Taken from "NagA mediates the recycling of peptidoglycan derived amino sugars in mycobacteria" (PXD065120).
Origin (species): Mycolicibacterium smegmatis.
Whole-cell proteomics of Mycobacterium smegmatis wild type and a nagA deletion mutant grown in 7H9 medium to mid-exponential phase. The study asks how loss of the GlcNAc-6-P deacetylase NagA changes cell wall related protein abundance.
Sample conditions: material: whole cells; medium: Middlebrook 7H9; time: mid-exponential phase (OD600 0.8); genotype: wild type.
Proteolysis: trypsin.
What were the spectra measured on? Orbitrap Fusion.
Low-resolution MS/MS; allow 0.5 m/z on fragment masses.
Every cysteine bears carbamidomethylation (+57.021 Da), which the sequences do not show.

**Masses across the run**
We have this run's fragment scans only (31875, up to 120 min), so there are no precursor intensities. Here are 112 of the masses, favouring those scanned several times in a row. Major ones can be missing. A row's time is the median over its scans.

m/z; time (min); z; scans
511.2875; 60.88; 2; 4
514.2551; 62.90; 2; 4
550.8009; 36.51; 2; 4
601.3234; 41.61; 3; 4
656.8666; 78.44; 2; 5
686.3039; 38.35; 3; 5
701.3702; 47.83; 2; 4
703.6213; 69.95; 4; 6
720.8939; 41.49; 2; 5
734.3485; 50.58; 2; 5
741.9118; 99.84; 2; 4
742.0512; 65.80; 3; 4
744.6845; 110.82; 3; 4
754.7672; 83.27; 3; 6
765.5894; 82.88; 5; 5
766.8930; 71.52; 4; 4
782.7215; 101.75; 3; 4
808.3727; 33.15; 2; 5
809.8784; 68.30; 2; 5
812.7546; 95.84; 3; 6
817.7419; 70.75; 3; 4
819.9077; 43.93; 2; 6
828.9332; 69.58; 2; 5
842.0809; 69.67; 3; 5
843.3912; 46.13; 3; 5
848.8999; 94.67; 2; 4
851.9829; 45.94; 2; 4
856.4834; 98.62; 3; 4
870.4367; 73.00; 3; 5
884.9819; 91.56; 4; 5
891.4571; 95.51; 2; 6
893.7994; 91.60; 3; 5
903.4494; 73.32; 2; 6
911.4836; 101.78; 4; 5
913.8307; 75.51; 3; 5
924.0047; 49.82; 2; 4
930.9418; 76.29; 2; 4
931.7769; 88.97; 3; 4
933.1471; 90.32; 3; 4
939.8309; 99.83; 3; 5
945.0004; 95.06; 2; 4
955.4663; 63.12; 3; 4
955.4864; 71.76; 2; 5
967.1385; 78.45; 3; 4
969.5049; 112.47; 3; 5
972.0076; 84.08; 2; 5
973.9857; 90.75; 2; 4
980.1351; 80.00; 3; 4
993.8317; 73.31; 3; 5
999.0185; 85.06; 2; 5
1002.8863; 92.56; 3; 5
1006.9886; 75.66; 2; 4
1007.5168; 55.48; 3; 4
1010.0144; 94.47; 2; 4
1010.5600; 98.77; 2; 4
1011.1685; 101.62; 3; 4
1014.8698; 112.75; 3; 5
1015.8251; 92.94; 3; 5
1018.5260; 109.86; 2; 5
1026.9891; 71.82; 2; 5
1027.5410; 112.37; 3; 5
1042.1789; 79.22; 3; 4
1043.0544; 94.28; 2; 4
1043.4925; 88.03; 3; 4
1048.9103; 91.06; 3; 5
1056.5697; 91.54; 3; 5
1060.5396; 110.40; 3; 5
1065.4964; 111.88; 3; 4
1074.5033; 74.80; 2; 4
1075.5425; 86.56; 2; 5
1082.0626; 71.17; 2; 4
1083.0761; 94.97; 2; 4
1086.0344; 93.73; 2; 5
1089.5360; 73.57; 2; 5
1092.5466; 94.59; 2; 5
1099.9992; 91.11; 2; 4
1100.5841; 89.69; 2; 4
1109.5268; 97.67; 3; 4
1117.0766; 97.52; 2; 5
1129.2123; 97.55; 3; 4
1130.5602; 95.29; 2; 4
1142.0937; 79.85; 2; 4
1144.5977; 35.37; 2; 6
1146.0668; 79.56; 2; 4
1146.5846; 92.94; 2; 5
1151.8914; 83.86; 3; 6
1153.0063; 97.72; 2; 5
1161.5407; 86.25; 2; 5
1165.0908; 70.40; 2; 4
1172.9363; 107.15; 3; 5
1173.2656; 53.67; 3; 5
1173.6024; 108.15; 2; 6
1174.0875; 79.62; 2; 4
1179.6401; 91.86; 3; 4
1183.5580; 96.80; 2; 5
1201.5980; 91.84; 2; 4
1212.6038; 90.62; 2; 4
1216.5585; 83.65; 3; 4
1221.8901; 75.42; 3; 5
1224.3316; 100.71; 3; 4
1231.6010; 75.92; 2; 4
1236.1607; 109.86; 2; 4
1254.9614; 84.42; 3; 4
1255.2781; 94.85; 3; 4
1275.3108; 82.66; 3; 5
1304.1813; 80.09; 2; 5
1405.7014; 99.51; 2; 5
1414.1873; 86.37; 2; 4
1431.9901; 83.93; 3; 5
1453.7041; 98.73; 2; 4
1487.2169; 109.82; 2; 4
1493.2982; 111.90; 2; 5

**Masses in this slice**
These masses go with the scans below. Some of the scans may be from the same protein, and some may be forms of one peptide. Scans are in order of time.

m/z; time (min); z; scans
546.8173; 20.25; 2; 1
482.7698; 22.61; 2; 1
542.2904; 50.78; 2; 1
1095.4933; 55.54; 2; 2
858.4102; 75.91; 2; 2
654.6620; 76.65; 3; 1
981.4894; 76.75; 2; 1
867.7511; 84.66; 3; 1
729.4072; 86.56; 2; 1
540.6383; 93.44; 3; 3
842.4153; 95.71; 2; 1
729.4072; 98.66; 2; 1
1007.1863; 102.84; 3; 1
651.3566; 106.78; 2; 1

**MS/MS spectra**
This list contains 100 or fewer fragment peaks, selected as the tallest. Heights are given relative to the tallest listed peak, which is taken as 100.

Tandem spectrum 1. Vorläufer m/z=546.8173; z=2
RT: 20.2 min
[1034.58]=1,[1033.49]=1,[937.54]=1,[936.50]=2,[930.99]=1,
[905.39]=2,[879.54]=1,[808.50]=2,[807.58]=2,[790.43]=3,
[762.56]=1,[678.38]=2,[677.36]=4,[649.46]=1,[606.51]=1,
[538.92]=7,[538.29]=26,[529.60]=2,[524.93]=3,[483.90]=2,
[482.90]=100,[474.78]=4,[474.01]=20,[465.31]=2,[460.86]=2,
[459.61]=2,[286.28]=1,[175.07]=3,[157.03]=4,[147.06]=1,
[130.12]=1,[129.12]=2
Candidate: RGYGTAALRK (prob. 0.99)
Ion assignments: 474.01 is b9++; 677.36 is b7; 790.43 is b8; 936.50 is y9; 678.38 is b7 13C; 147.06 is y1; 937.54 is y9 13C

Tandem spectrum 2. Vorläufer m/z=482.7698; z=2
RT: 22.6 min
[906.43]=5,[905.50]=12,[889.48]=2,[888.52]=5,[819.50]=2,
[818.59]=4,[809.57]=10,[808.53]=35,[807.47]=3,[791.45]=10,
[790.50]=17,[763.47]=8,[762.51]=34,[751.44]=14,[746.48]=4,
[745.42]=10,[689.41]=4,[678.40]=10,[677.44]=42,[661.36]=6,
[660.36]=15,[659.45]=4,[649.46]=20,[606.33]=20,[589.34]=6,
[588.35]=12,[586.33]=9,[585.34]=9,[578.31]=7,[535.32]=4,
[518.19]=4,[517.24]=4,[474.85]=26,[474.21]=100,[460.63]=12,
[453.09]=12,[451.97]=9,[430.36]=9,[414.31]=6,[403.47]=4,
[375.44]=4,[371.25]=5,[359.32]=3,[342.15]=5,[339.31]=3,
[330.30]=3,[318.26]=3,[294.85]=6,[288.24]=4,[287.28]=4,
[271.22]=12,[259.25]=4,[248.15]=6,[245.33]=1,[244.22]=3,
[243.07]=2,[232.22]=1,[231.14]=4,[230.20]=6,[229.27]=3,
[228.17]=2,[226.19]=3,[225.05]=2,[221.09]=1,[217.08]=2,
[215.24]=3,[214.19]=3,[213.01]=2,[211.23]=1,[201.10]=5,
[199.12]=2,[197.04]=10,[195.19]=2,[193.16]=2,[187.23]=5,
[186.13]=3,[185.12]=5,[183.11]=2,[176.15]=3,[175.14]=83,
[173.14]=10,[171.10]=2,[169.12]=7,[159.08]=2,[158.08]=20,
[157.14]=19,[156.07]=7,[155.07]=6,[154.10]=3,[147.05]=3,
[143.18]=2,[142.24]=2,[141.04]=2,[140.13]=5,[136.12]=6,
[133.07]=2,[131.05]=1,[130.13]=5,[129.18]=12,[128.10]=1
Relative to scan 1, the neutral mass is about 128.10 Da lighter. Recurring here: that scan's b7 and b8. Moved by the same mass: scan 1's y9 to 808.53 (y8 here).
Candidate: RGYGTAALR (prob. 0.99)
Ion assignments: 474.21 is prec-H2O++; 175.14 is y1; 677.44 is b7; 808.53 is y8; 158.08 is y1-NH3; 606.33 is b6; 157.14 is y1-H2O; 790.50 is b8; 660.36 is b7-NH3; 751.44 is y7; 129.18 is a1; 588.35 is y6 or b6-H2O; 271.22 is y2-NH3; 197.04 is b2-NH3; 809.57 is y8 13C; 678.40 is b7 13C; 430.36 is y4; 578.31 is a6; 661.36 is b7-NH3 13C; 136.12 is imm. Y; 535.32 is b5; 288.24 is y2; 518.19 is b5-NH3; 659.45 is b7-H2O; 517.24 is b5-H2O; 359.32 is y3; 214.19 is b2

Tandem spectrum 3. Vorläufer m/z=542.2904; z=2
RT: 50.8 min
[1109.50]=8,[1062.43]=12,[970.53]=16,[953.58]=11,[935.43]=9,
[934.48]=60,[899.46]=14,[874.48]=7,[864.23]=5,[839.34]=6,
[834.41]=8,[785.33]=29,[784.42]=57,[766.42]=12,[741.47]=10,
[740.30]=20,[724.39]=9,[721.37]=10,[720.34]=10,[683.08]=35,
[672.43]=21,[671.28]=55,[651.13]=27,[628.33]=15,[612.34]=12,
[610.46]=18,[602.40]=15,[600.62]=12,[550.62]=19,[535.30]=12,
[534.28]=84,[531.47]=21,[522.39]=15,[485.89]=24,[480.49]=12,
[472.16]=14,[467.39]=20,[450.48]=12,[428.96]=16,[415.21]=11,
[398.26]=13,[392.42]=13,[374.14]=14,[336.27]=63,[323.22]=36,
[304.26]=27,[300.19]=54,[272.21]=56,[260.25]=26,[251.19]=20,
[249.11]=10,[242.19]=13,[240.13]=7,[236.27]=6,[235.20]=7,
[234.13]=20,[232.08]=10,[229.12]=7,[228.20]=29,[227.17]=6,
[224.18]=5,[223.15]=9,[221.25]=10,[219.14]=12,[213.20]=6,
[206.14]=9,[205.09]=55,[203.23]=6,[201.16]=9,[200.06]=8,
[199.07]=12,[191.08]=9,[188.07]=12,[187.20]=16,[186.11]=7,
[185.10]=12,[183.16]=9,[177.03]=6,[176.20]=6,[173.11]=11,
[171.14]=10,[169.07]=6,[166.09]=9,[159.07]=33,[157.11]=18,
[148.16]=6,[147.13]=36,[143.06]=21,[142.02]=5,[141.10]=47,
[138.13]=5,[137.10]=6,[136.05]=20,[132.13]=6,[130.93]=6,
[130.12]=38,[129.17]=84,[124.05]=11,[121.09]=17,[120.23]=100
Candidate: IWIHPDFR (prob. 0.95)
Ion assignments: 120.23 is imm. F; 534.28 is y4; 336.27 is y5++; 784.42 is y6; 272.21 is a2; 671.28 is y5; 300.19 is b2; 159.07 is imm. W; 785.33 is y6 13C; 304.26 is y2-H2O; 485.89 is y7++; 672.43 is y5 13C; 157.11 is y1-H2O; 970.53 is y7; 766.42 is y6-H2O; 535.30 is y4 13C

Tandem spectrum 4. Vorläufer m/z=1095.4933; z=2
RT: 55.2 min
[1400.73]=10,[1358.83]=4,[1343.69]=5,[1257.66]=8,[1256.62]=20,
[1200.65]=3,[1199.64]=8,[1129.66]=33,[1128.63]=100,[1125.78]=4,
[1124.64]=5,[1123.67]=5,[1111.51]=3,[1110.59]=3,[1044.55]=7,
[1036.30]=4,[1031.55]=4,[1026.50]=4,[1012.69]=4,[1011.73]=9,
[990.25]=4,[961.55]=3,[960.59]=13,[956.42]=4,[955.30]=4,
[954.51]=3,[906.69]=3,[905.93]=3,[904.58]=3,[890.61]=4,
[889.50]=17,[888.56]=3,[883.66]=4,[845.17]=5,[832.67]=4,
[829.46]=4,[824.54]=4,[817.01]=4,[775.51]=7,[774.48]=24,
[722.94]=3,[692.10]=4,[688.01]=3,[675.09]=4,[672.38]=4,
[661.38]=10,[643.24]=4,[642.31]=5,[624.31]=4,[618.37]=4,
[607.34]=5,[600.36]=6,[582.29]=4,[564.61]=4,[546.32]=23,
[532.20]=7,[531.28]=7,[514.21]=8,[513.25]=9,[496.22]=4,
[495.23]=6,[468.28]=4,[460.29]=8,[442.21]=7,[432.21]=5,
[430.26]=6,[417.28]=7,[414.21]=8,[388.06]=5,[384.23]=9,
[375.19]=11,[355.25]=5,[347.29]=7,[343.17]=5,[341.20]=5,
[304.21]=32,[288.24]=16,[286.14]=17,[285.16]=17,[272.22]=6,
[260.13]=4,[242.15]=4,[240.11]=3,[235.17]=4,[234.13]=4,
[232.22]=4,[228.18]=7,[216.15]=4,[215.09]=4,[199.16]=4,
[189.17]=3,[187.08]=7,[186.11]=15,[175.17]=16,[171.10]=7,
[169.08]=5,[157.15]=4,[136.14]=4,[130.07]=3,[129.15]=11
Candidate: TSDVGASGDGSGAPAADLDEEIR (prob. 0.99)
Ion assignments: 1128.63 is y10; 1129.66 is y10 13C; 304.21 is b3; 774.48 is y6; 546.32 is y4; 1256.62 is y12; 889.50 is y7; 286.14 is b3-H2O; 175.17 is y1; 288.24 is y2; 960.59 is y8; 375.19 is a4; 661.38 is y5; 1400.73 is y14; 513.25 is b6-H2O; 460.29 is b5; 1199.64 is y11; 1257.66 is y12 13C; 417.28 is y3; 171.10 is b2-H2O; 775.51 is y6 13C; 1044.55 is b13-H2O; 531.28 is b6; 442.21 is b5-H2O; 1343.69 is y13; 432.21 is a5; 829.46 is b10-H2O; 157.15 is y1-H2O; 1031.55 is y9; 890.61 is y7 13C; 618.37 is b7; 189.17 is b2; 961.55 is y8 13C; 1200.65 is y11 13C; 1110.59 is y10-H2O

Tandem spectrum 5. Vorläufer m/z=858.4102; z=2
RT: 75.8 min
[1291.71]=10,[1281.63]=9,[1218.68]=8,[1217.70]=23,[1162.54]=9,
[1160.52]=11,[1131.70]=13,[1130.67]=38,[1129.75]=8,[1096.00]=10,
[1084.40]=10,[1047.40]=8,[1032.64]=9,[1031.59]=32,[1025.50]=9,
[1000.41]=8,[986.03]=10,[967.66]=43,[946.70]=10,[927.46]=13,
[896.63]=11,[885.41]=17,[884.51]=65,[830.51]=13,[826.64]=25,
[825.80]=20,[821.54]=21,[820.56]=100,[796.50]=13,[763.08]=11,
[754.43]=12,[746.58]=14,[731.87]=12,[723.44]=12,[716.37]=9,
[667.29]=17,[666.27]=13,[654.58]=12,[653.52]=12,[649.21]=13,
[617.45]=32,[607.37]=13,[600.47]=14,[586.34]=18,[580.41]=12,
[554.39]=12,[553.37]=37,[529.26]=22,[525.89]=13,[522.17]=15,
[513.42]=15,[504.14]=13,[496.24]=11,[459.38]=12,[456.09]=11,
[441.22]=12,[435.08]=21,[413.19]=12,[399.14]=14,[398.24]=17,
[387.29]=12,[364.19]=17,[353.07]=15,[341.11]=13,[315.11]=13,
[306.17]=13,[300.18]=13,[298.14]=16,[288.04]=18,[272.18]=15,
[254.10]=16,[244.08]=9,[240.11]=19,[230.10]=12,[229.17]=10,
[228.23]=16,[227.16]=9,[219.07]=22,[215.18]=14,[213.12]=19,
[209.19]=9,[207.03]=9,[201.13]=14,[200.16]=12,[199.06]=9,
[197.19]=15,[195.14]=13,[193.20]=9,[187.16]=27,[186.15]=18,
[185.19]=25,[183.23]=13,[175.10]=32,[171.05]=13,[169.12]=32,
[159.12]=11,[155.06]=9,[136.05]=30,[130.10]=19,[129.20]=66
Candidate: SEM[+15.9949]ASYFPAVPM[+15.9949]VVR (prob. 0.90)
Ion assignments: 884.51 is y8; 1031.59 is y9; 175.10 is y1; 617.45 is y5; 136.05 is imm. Y; 435.08 is b4; 364.19 is b3; 885.41 is y8 13C; 667.29 is b6-H2O; 522.17 is b5; 504.14 is b5-H2O; 716.37 is y6; 199.06 is b2-H2O; 1032.64 is y9 13C; 1281.63 is y11; 1000.41 is b9

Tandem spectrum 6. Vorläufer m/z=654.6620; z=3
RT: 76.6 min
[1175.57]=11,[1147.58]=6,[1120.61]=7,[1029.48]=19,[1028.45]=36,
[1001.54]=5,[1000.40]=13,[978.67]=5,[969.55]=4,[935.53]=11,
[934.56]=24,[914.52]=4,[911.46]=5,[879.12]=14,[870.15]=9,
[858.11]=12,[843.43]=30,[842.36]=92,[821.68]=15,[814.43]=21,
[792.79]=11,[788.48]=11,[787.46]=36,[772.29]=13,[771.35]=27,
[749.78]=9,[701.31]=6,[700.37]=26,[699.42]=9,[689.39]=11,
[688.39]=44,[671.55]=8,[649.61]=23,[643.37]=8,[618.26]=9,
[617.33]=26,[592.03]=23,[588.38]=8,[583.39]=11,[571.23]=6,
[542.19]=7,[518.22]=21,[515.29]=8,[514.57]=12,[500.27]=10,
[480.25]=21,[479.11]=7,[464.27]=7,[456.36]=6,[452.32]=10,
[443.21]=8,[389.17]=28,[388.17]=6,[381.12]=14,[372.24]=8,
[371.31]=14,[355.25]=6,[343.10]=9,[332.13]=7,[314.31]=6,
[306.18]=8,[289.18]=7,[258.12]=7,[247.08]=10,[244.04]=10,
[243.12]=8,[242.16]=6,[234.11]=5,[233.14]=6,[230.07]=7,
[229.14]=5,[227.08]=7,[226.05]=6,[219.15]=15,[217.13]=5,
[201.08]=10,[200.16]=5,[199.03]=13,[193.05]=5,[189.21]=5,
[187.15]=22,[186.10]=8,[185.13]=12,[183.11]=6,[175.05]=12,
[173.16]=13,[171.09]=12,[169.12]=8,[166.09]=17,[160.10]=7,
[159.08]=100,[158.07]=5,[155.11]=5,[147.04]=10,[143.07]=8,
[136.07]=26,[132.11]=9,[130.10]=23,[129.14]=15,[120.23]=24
Candidate: RVDAEEAAWFVAVEGGQK (prob. 0.99)
Ion assignments: 159.08 is imm. W; 842.36 is b8; 688.39 is y7; 1028.45 is b9; 787.46 is y8; 843.43 is b8 13C; 389.17 is y4; 771.35 is b7; 700.37 is b6; 617.33 is y6; 120.23 is imm. F; 934.56 is y9; 130.10 is y1-NH3; 518.22 is y5; 814.43 is a8; 1029.48 is b9 13C; 129.14 is a1 or y1-H2O; 772.29 is b7 13C; 788.48 is y8 13C; 935.53 is y9 13C; 689.39 is y7 13C; 1175.57 is b10; 147.04 is y1; 500.27 is y5-H2O; 618.26 is y6 13C; 588.38 is b10++; 258.12 is y2-NH3; 332.13 is y3; 1120.61 is y10; 571.23 is b5; 701.31 is b6 13C

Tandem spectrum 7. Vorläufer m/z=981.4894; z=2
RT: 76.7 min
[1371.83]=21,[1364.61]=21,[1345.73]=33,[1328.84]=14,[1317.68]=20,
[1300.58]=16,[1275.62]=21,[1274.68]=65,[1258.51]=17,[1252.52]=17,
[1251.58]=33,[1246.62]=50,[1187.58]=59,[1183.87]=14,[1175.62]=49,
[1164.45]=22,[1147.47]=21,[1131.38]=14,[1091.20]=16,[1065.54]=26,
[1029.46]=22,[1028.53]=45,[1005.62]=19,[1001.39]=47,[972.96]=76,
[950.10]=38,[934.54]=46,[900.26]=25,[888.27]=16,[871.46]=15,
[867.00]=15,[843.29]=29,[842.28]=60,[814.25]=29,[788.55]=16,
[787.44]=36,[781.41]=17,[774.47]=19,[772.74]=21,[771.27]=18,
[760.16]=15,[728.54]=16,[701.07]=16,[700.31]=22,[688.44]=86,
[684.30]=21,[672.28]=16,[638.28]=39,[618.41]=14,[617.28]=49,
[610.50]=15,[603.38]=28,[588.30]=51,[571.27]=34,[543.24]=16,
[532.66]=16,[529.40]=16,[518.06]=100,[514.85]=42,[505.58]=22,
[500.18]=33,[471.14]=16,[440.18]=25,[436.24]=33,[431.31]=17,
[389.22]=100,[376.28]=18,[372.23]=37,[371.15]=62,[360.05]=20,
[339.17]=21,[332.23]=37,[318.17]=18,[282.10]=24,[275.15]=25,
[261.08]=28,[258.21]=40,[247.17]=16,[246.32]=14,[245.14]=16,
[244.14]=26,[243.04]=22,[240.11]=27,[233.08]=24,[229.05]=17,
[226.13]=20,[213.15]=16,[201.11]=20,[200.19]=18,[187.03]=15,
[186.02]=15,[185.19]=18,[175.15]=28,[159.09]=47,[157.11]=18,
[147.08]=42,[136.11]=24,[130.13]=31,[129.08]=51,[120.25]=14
The same neutral mass as scan 6, in a different charge state and at about the same time. Recurring here: that scan's y1, y3, y4, y5, y6, y7, y8 and y9.
Candidate: RVDAEEAAWFVAVEGGQK (prob. 0.99)
Ion assignments: 389.22 is y4; 518.06 is y5; 688.44 is y7; 1274.68 is b11; 371.15 is b3; 842.28 is b8; 588.30 is b10++; 129.08 is a1 or y1-H2O; 617.28 is y6; 1175.62 is b10; 159.09 is imm. W; 934.54 is y9; 1028.53 is b9; 147.08 is y1; 514.85 is b9++; 332.23 is y3; 787.44 is y8; 571.27 is b5; 1345.73 is b12; 843.29 is b8 13C; 275.15 is y2; 1029.46 is b9 13C; 700.31 is b6; 1275.62 is b11 13C; 771.27 is b7; 788.55 is y8 13C; 543.24 is a5; 672.28 is a6; 120.25 is imm. F; 618.41 is y6 13C

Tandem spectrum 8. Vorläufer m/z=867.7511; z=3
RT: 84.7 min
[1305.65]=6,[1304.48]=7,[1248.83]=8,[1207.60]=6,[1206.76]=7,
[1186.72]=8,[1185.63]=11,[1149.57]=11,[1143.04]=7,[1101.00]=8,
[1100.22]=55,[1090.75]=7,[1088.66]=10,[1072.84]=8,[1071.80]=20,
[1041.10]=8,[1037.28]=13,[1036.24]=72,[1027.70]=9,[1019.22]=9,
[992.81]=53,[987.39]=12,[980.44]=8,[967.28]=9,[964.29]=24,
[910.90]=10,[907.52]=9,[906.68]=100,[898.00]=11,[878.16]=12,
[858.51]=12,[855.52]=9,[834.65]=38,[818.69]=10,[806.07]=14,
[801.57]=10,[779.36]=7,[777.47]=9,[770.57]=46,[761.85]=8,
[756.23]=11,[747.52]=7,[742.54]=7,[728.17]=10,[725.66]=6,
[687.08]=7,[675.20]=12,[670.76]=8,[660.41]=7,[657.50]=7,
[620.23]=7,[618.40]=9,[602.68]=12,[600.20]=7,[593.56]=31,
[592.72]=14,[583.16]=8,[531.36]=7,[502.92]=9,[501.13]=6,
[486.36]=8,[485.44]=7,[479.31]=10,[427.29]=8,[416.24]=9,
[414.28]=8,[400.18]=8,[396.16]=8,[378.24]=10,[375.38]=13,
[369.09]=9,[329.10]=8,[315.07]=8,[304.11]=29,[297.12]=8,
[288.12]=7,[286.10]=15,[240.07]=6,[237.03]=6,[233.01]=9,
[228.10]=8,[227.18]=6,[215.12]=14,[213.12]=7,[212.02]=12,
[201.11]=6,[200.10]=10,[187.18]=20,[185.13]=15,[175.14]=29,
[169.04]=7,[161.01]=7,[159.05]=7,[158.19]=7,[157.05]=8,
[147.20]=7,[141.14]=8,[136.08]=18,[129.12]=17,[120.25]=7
Relative to scan 4, this peptide measures about 411.26 Da heavier. Shared peaks include scan 4's b3, b6, b7, y1 and y2. Shifted by that mass: that scan's y6 to 1185.63 (y10 here).
Candidate: TSDVGASGDGSGAPAADLDEEIRAALR (prob. 0.99)
Ion assignments: 906.68 is y18++; 1036.24 is y21++; 1100.22 is y23++; 992.81 is y20++; 770.57 is y14++; 834.65 is y16++; 593.56 is y10++; 175.14 is y1; 304.11 is b3; 964.29 is y19++; 1071.80 is y22++; 286.10 is b3-H2O; 806.07 is y15++; 675.20 is b8; 878.16 is y17++; 1149.57 is y24++; 1185.63 is y10; 479.31 is y8++; 618.40 is b7; 157.05 is y1-H2O; 1186.72 is y10 13C; 600.20 is b7-H2O; 161.01 is a2; 288.12 is y2; 531.36 is b6

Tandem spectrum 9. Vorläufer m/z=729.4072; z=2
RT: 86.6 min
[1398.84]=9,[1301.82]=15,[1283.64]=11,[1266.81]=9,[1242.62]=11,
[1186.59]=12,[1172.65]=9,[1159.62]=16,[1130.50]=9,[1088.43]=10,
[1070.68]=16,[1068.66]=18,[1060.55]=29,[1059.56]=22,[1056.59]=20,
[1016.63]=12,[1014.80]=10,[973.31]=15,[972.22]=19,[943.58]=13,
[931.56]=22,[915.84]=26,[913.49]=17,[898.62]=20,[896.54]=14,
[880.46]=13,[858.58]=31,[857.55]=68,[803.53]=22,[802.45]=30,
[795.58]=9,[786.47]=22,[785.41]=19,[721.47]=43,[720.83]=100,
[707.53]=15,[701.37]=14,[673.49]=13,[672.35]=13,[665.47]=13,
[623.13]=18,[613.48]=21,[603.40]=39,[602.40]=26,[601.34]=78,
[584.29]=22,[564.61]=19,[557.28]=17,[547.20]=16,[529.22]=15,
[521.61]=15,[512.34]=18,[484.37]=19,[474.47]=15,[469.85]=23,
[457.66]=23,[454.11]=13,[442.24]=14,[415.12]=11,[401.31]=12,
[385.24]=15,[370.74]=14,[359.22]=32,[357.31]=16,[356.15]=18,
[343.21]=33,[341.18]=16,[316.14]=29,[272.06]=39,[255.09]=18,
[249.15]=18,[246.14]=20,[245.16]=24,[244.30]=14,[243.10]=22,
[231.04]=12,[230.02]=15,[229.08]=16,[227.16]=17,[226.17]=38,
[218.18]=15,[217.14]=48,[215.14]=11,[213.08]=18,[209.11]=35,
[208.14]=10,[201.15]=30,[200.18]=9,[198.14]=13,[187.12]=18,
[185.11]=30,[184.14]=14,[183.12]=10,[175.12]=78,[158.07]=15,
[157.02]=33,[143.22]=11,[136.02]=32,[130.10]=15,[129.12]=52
Candidate: RDITDALLSALNR (prob. 0.99)
Ion assignments: 720.83 is prec-H2O++; 601.34 is b5; 175.12 is y1; 857.55 is y8; 129.12 is a1; 272.06 is b2; 157.02 is y1-H2O; 858.58 is y8 13C; 602.40 is b5 13C; 584.29 is b5-NH3; 786.47 is y7; 898.62 is b8; 1056.59 is b10; 785.41 is b7; 255.09 is b2-NH3; 385.24 is b3; 1301.82 is y12; 673.49 is y6; 672.35 is b6; 880.46 is b8-H2O; 1186.59 is y11; 1283.64 is b12

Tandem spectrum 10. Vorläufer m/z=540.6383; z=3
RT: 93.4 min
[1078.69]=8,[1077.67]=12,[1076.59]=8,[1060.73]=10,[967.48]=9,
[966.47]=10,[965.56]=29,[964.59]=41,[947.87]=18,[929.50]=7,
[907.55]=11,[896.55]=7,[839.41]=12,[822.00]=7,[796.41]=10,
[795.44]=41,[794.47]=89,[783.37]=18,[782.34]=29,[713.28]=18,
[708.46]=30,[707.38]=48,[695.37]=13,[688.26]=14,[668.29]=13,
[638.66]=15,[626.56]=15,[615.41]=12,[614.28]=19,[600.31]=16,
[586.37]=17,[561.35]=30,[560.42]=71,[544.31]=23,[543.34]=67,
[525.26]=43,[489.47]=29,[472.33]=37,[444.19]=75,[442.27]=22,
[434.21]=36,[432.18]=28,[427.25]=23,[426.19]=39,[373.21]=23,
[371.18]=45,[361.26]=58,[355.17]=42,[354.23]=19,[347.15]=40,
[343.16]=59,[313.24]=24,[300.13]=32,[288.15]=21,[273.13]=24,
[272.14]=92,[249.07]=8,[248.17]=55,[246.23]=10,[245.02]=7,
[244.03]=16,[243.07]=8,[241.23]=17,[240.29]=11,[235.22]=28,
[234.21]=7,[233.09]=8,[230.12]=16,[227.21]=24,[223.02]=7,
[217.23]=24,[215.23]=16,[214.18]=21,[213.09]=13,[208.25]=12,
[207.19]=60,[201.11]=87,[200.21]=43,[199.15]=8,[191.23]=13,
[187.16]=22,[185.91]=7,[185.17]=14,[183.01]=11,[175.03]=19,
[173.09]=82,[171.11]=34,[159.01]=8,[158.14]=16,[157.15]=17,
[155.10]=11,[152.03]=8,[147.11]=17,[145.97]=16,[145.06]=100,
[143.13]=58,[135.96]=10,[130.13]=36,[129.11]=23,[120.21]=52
Candidate: TAAEAVIGLSFAQITK (prob. 0.99)
Ion assignments: 145.06 is a2; 794.47 is y7; 173.09 is b2; 444.19 is b5; 560.42 is y5; 543.34 is b6; 361.26 is y3; 248.17 is y2; 120.21 is imm. F; 707.38 is y6; 525.26 is b6-H2O; 355.17 is b4-H2O; 795.44 is y7 13C; 964.59 is y9; 426.19 is b5-H2O; 561.35 is y5 13C; 965.56 is y9 13C; 544.31 is b6 13C; 129.11 is y1-H2O; 373.21 is b4; 354.23 is y6++; 147.11 is y1; 230.12 is y2-H2O; 695.37 is b8-H2O; 1077.67 is y10; 907.55 is y8; 155.10 is b2-H2O; 1078.69 is y10 13C

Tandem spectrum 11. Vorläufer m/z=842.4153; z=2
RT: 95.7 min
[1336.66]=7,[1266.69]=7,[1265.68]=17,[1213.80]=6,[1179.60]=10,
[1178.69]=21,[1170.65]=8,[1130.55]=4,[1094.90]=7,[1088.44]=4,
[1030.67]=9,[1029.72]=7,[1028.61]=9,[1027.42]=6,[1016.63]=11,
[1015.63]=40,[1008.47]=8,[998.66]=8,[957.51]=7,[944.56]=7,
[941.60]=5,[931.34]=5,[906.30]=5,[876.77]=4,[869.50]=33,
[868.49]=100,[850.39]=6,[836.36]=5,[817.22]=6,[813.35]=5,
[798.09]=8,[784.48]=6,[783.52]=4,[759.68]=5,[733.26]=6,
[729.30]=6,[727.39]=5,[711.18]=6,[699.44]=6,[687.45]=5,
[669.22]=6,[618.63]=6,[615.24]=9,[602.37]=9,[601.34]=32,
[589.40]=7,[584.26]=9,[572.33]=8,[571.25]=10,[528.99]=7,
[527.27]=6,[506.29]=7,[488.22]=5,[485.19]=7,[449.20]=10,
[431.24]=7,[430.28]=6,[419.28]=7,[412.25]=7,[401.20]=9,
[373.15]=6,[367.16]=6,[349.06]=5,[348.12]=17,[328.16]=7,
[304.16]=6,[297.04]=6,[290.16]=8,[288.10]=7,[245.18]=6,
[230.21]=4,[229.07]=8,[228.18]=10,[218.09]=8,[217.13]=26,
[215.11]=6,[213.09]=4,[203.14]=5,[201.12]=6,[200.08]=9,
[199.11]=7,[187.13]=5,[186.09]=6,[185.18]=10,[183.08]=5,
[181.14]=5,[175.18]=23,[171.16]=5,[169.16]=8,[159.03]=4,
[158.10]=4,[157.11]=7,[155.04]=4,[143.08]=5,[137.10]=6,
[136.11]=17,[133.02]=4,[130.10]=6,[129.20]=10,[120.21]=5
Candidate: SEMASYFPAVPMVVR (prob. 0.99)
Ion assignments: 868.49 is y8; 1015.63 is y9; 869.50 is y8 13C; 601.34 is y5; 217.13 is b2; 175.18 is y1; 1178.69 is y10; 1265.68 is y11; 348.12 is b3; 136.11 is imm. Y; 1016.63 is y9 13C; 1179.60 is y10 13C; 401.20 is b4-H2O; 200.08 is b2-NH3; 584.26 is y5-NH3; 602.37 is y5 13C; 998.66 is y9-NH3; 506.29 is b5; 1336.66 is y12; 157.11 is y1-H2O; 1266.69 is y11 13C; 199.11 is b2-H2O; 419.28 is b4; 669.22 is b6; 488.22 is b5-H2O; 120.21 is imm. F

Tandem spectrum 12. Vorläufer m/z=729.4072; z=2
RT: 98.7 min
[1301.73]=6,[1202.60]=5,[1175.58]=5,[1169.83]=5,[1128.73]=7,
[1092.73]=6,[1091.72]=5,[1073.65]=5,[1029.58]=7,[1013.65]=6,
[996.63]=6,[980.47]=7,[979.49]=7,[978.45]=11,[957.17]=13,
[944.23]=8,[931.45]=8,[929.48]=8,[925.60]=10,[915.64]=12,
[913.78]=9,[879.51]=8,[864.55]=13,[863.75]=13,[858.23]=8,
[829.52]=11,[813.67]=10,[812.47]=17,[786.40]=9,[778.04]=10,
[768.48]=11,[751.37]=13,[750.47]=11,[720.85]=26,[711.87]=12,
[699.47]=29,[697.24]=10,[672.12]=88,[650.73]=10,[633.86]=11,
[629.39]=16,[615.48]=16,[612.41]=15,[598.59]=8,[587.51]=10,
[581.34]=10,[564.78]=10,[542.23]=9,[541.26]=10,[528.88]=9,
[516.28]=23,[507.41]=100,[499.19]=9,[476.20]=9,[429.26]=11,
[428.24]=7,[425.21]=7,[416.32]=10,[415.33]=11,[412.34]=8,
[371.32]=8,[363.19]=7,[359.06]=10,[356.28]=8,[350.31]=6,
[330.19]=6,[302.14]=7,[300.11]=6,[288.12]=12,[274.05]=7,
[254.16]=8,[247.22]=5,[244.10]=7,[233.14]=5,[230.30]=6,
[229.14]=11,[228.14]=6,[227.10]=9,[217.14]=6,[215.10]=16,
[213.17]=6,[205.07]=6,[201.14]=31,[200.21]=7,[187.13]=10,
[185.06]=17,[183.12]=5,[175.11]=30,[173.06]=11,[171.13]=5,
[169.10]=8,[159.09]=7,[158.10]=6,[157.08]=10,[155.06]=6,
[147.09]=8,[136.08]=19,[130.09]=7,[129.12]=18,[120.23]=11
Candidate: DITDALLSALNRR (prob. 0.99)
Ion assignments: 507.41 is y9++; 672.12 is y12++; 201.14 is a2; 175.11 is y1; 699.47 is y6-NH3; 516.28 is b5; 629.39 is y5 or b6; 615.48 is y11++; 612.41 is y5-NH3; 229.14 is b2; 829.52 is y7 or b8; 415.33 is y7++; 157.08 is y1-H2O; 925.60 is y8-NH3; 541.26 is y4-NH3; 1128.73 is y10; 302.14 is a3; 330.19 is b3

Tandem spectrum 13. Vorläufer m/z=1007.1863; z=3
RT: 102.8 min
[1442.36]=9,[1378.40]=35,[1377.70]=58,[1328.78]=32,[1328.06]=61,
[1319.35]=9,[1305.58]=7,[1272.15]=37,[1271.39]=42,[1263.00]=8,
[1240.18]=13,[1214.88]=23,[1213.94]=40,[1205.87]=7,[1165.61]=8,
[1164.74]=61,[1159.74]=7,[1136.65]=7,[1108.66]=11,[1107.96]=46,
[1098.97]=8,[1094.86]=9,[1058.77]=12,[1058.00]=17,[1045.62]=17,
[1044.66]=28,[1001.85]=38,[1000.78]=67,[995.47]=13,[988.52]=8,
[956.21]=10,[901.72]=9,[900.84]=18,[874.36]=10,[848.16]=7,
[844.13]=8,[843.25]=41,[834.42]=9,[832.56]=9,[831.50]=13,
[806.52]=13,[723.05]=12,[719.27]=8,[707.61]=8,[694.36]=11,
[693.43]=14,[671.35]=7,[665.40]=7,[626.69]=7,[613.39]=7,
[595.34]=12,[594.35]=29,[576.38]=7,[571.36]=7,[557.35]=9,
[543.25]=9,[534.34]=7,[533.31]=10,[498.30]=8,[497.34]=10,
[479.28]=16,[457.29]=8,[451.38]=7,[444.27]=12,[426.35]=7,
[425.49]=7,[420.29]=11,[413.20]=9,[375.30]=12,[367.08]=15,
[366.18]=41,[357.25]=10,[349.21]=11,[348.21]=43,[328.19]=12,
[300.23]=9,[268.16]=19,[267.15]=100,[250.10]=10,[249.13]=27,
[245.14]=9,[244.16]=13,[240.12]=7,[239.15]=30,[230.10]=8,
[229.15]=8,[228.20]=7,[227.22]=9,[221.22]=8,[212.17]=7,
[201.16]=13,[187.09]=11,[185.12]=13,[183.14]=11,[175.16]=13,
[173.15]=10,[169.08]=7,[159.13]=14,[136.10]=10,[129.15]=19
Candidate: HEVLDVIVDAEDRNAAIDNVANLLGTSR (prob. 0.99)
Ion assignments: 267.15 is b2; 1000.78 is y19++; 1328.06 is y25++; 1377.70 is y26++; 1107.96 is y21++; 348.21 is b3-H2O; 1271.39 is y24++; 843.25 is y16++; 366.18 is b3; 1213.94 is y23++; 239.15 is a2; 594.35 is b5; 1044.66 is y10; 249.13 is b2-H2O; 900.84 is y17++; 1058.00 is y20++; 479.28 is b4; 367.08 is b3 13C; 693.43 is b6; 244.16 is y2-H2O; 806.52 is b7; 175.16 is y1; 831.50 is y8; 595.34 is b5 13C; 420.29 is y4; 874.36 is b16++; 533.31 is y5; 988.52 is b18++; 451.38 is a4; 576.38 is b5-H2O; 665.40 is a6; 1159.74 is y11

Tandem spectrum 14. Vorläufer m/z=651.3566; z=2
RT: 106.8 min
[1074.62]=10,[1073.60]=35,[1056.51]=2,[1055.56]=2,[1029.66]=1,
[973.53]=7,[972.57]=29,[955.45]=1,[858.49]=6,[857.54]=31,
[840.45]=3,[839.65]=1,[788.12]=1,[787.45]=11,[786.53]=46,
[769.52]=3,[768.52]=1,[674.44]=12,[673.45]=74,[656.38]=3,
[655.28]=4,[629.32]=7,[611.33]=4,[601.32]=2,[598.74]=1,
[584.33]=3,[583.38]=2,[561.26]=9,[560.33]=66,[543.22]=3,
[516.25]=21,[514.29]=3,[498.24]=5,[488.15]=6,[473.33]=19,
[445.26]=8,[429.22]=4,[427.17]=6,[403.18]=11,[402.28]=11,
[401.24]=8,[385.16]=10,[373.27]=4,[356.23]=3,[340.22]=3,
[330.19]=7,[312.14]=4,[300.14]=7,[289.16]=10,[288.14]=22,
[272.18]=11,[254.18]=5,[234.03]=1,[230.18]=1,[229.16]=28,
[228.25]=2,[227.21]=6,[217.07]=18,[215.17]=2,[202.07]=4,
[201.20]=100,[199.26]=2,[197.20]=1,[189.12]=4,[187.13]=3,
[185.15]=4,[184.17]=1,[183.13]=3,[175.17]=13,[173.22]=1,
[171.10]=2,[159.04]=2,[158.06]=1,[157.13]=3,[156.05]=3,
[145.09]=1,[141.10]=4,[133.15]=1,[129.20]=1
Relative to scan 9, the neutral mass is about 156.10 Da lighter. Shared peaks include that scan's y1, y6, y7 and y8. Shifted by that mass: scan 9's b3 to 229.16 (b2 here), b5 to 445.26 (b4 here), b6 to 516.25 (b5 here), b7 to 629.32 (b6 here).
Candidate: DITDALLSALNR (prob. 0.99)
Ion assignments: 201.20 is a2; 673.45 is y6; 560.33 is y5; 786.53 is y7; 1073.60 is y10; 857.54 is y8; 972.57 is y9; 229.16 is b2; 516.25 is b5; 473.33 is y4; 175.17 is y1; 674.44 is y6 13C; 402.28 is y3; 787.45 is y7 13C; 272.18 is y2-NH3; 289.16 is y2; 1074.62 is y10 13C; 561.26 is y5 13C; 445.26 is b4; 629.32 is b6; 330.19 is b3; 973.53 is y9 13C; 427.17 is b4-H2O; 858.49 is y8 13C; 498.24 is b5-H2O; 429.22 is y8++; 611.33 is b6-H2O; 312.14 is b3-H2O; 157.13 is y1-H2O; 543.22 is y5-NH3; 769.52 is y7-NH3; 840.45 is y8-NH3; 601.32 is a6

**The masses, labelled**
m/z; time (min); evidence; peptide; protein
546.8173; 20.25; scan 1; RGYGTAALRK; N-acetyltransferase domain-containing protein (A0R6I9)
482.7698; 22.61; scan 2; RGYGTAALR; N-acetyltransferase domain-containing protein (A0R6I9)
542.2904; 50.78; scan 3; IWIHPDFR; N-acetyltransferase domain-containing protein (A0R6I9)
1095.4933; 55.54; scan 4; TSDVGASGDGSGAPAADLDEEIR; N-acetyltransferase domain-containing protein (A0R6I9)
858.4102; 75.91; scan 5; SEM[+15.9949]ASYFPAVPM[+15.9949]VVR; N-acetyltransferase domain-containing protein (A0R6I9)
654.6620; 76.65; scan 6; RVDAEEAAWFVAVEGGQK; N-acetyltransferase domain-containing protein (A0R6I9)
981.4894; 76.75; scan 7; RVDAEEAAWFVAVEGGQK; N-acetyltransferase domain-containing protein (A0R6I9)
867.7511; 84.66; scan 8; TSDVGASGDGSGAPAADLDEEIRAALR; N-acetyltransferase domain-containing protein (A0R6I9)
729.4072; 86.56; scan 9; RDITDALLSALNR; N-acetyltransferase domain-containing protein (A0R6I9)
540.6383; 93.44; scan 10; TAAEAVIGLSFAQITK; N-acetyltransferase domain-containing protein (A0R6I9)
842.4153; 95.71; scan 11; SEMASYFPAVPMVVR; N-acetyltransferase domain-containing protein (A0R6I9)
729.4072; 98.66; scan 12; DITDALLSALNRR; N-acetyltransferase domain-containing protein (A0R6I9)
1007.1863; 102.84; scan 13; HEVLDVIVDAEDRNAAIDNVANLLGTSR; N-acetyltransferase domain-containing protein (A0R6I9)
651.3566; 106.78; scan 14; DITDALLSALNR; N-acetyltransferase domain-containing protein (A0R6I9)

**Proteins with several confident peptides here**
- Scans 1, 2, 3, 4, 5, 6, 7, 8, 9, 10, 11, 12, 13 and 14: 12 peptides of N-acetyltransferase domain-containing protein (MSMEG_6565, A0R6I9). These scans cover residues 18-75, 125-169, 186-193, 195-204 and 207-221 of its 229 residues.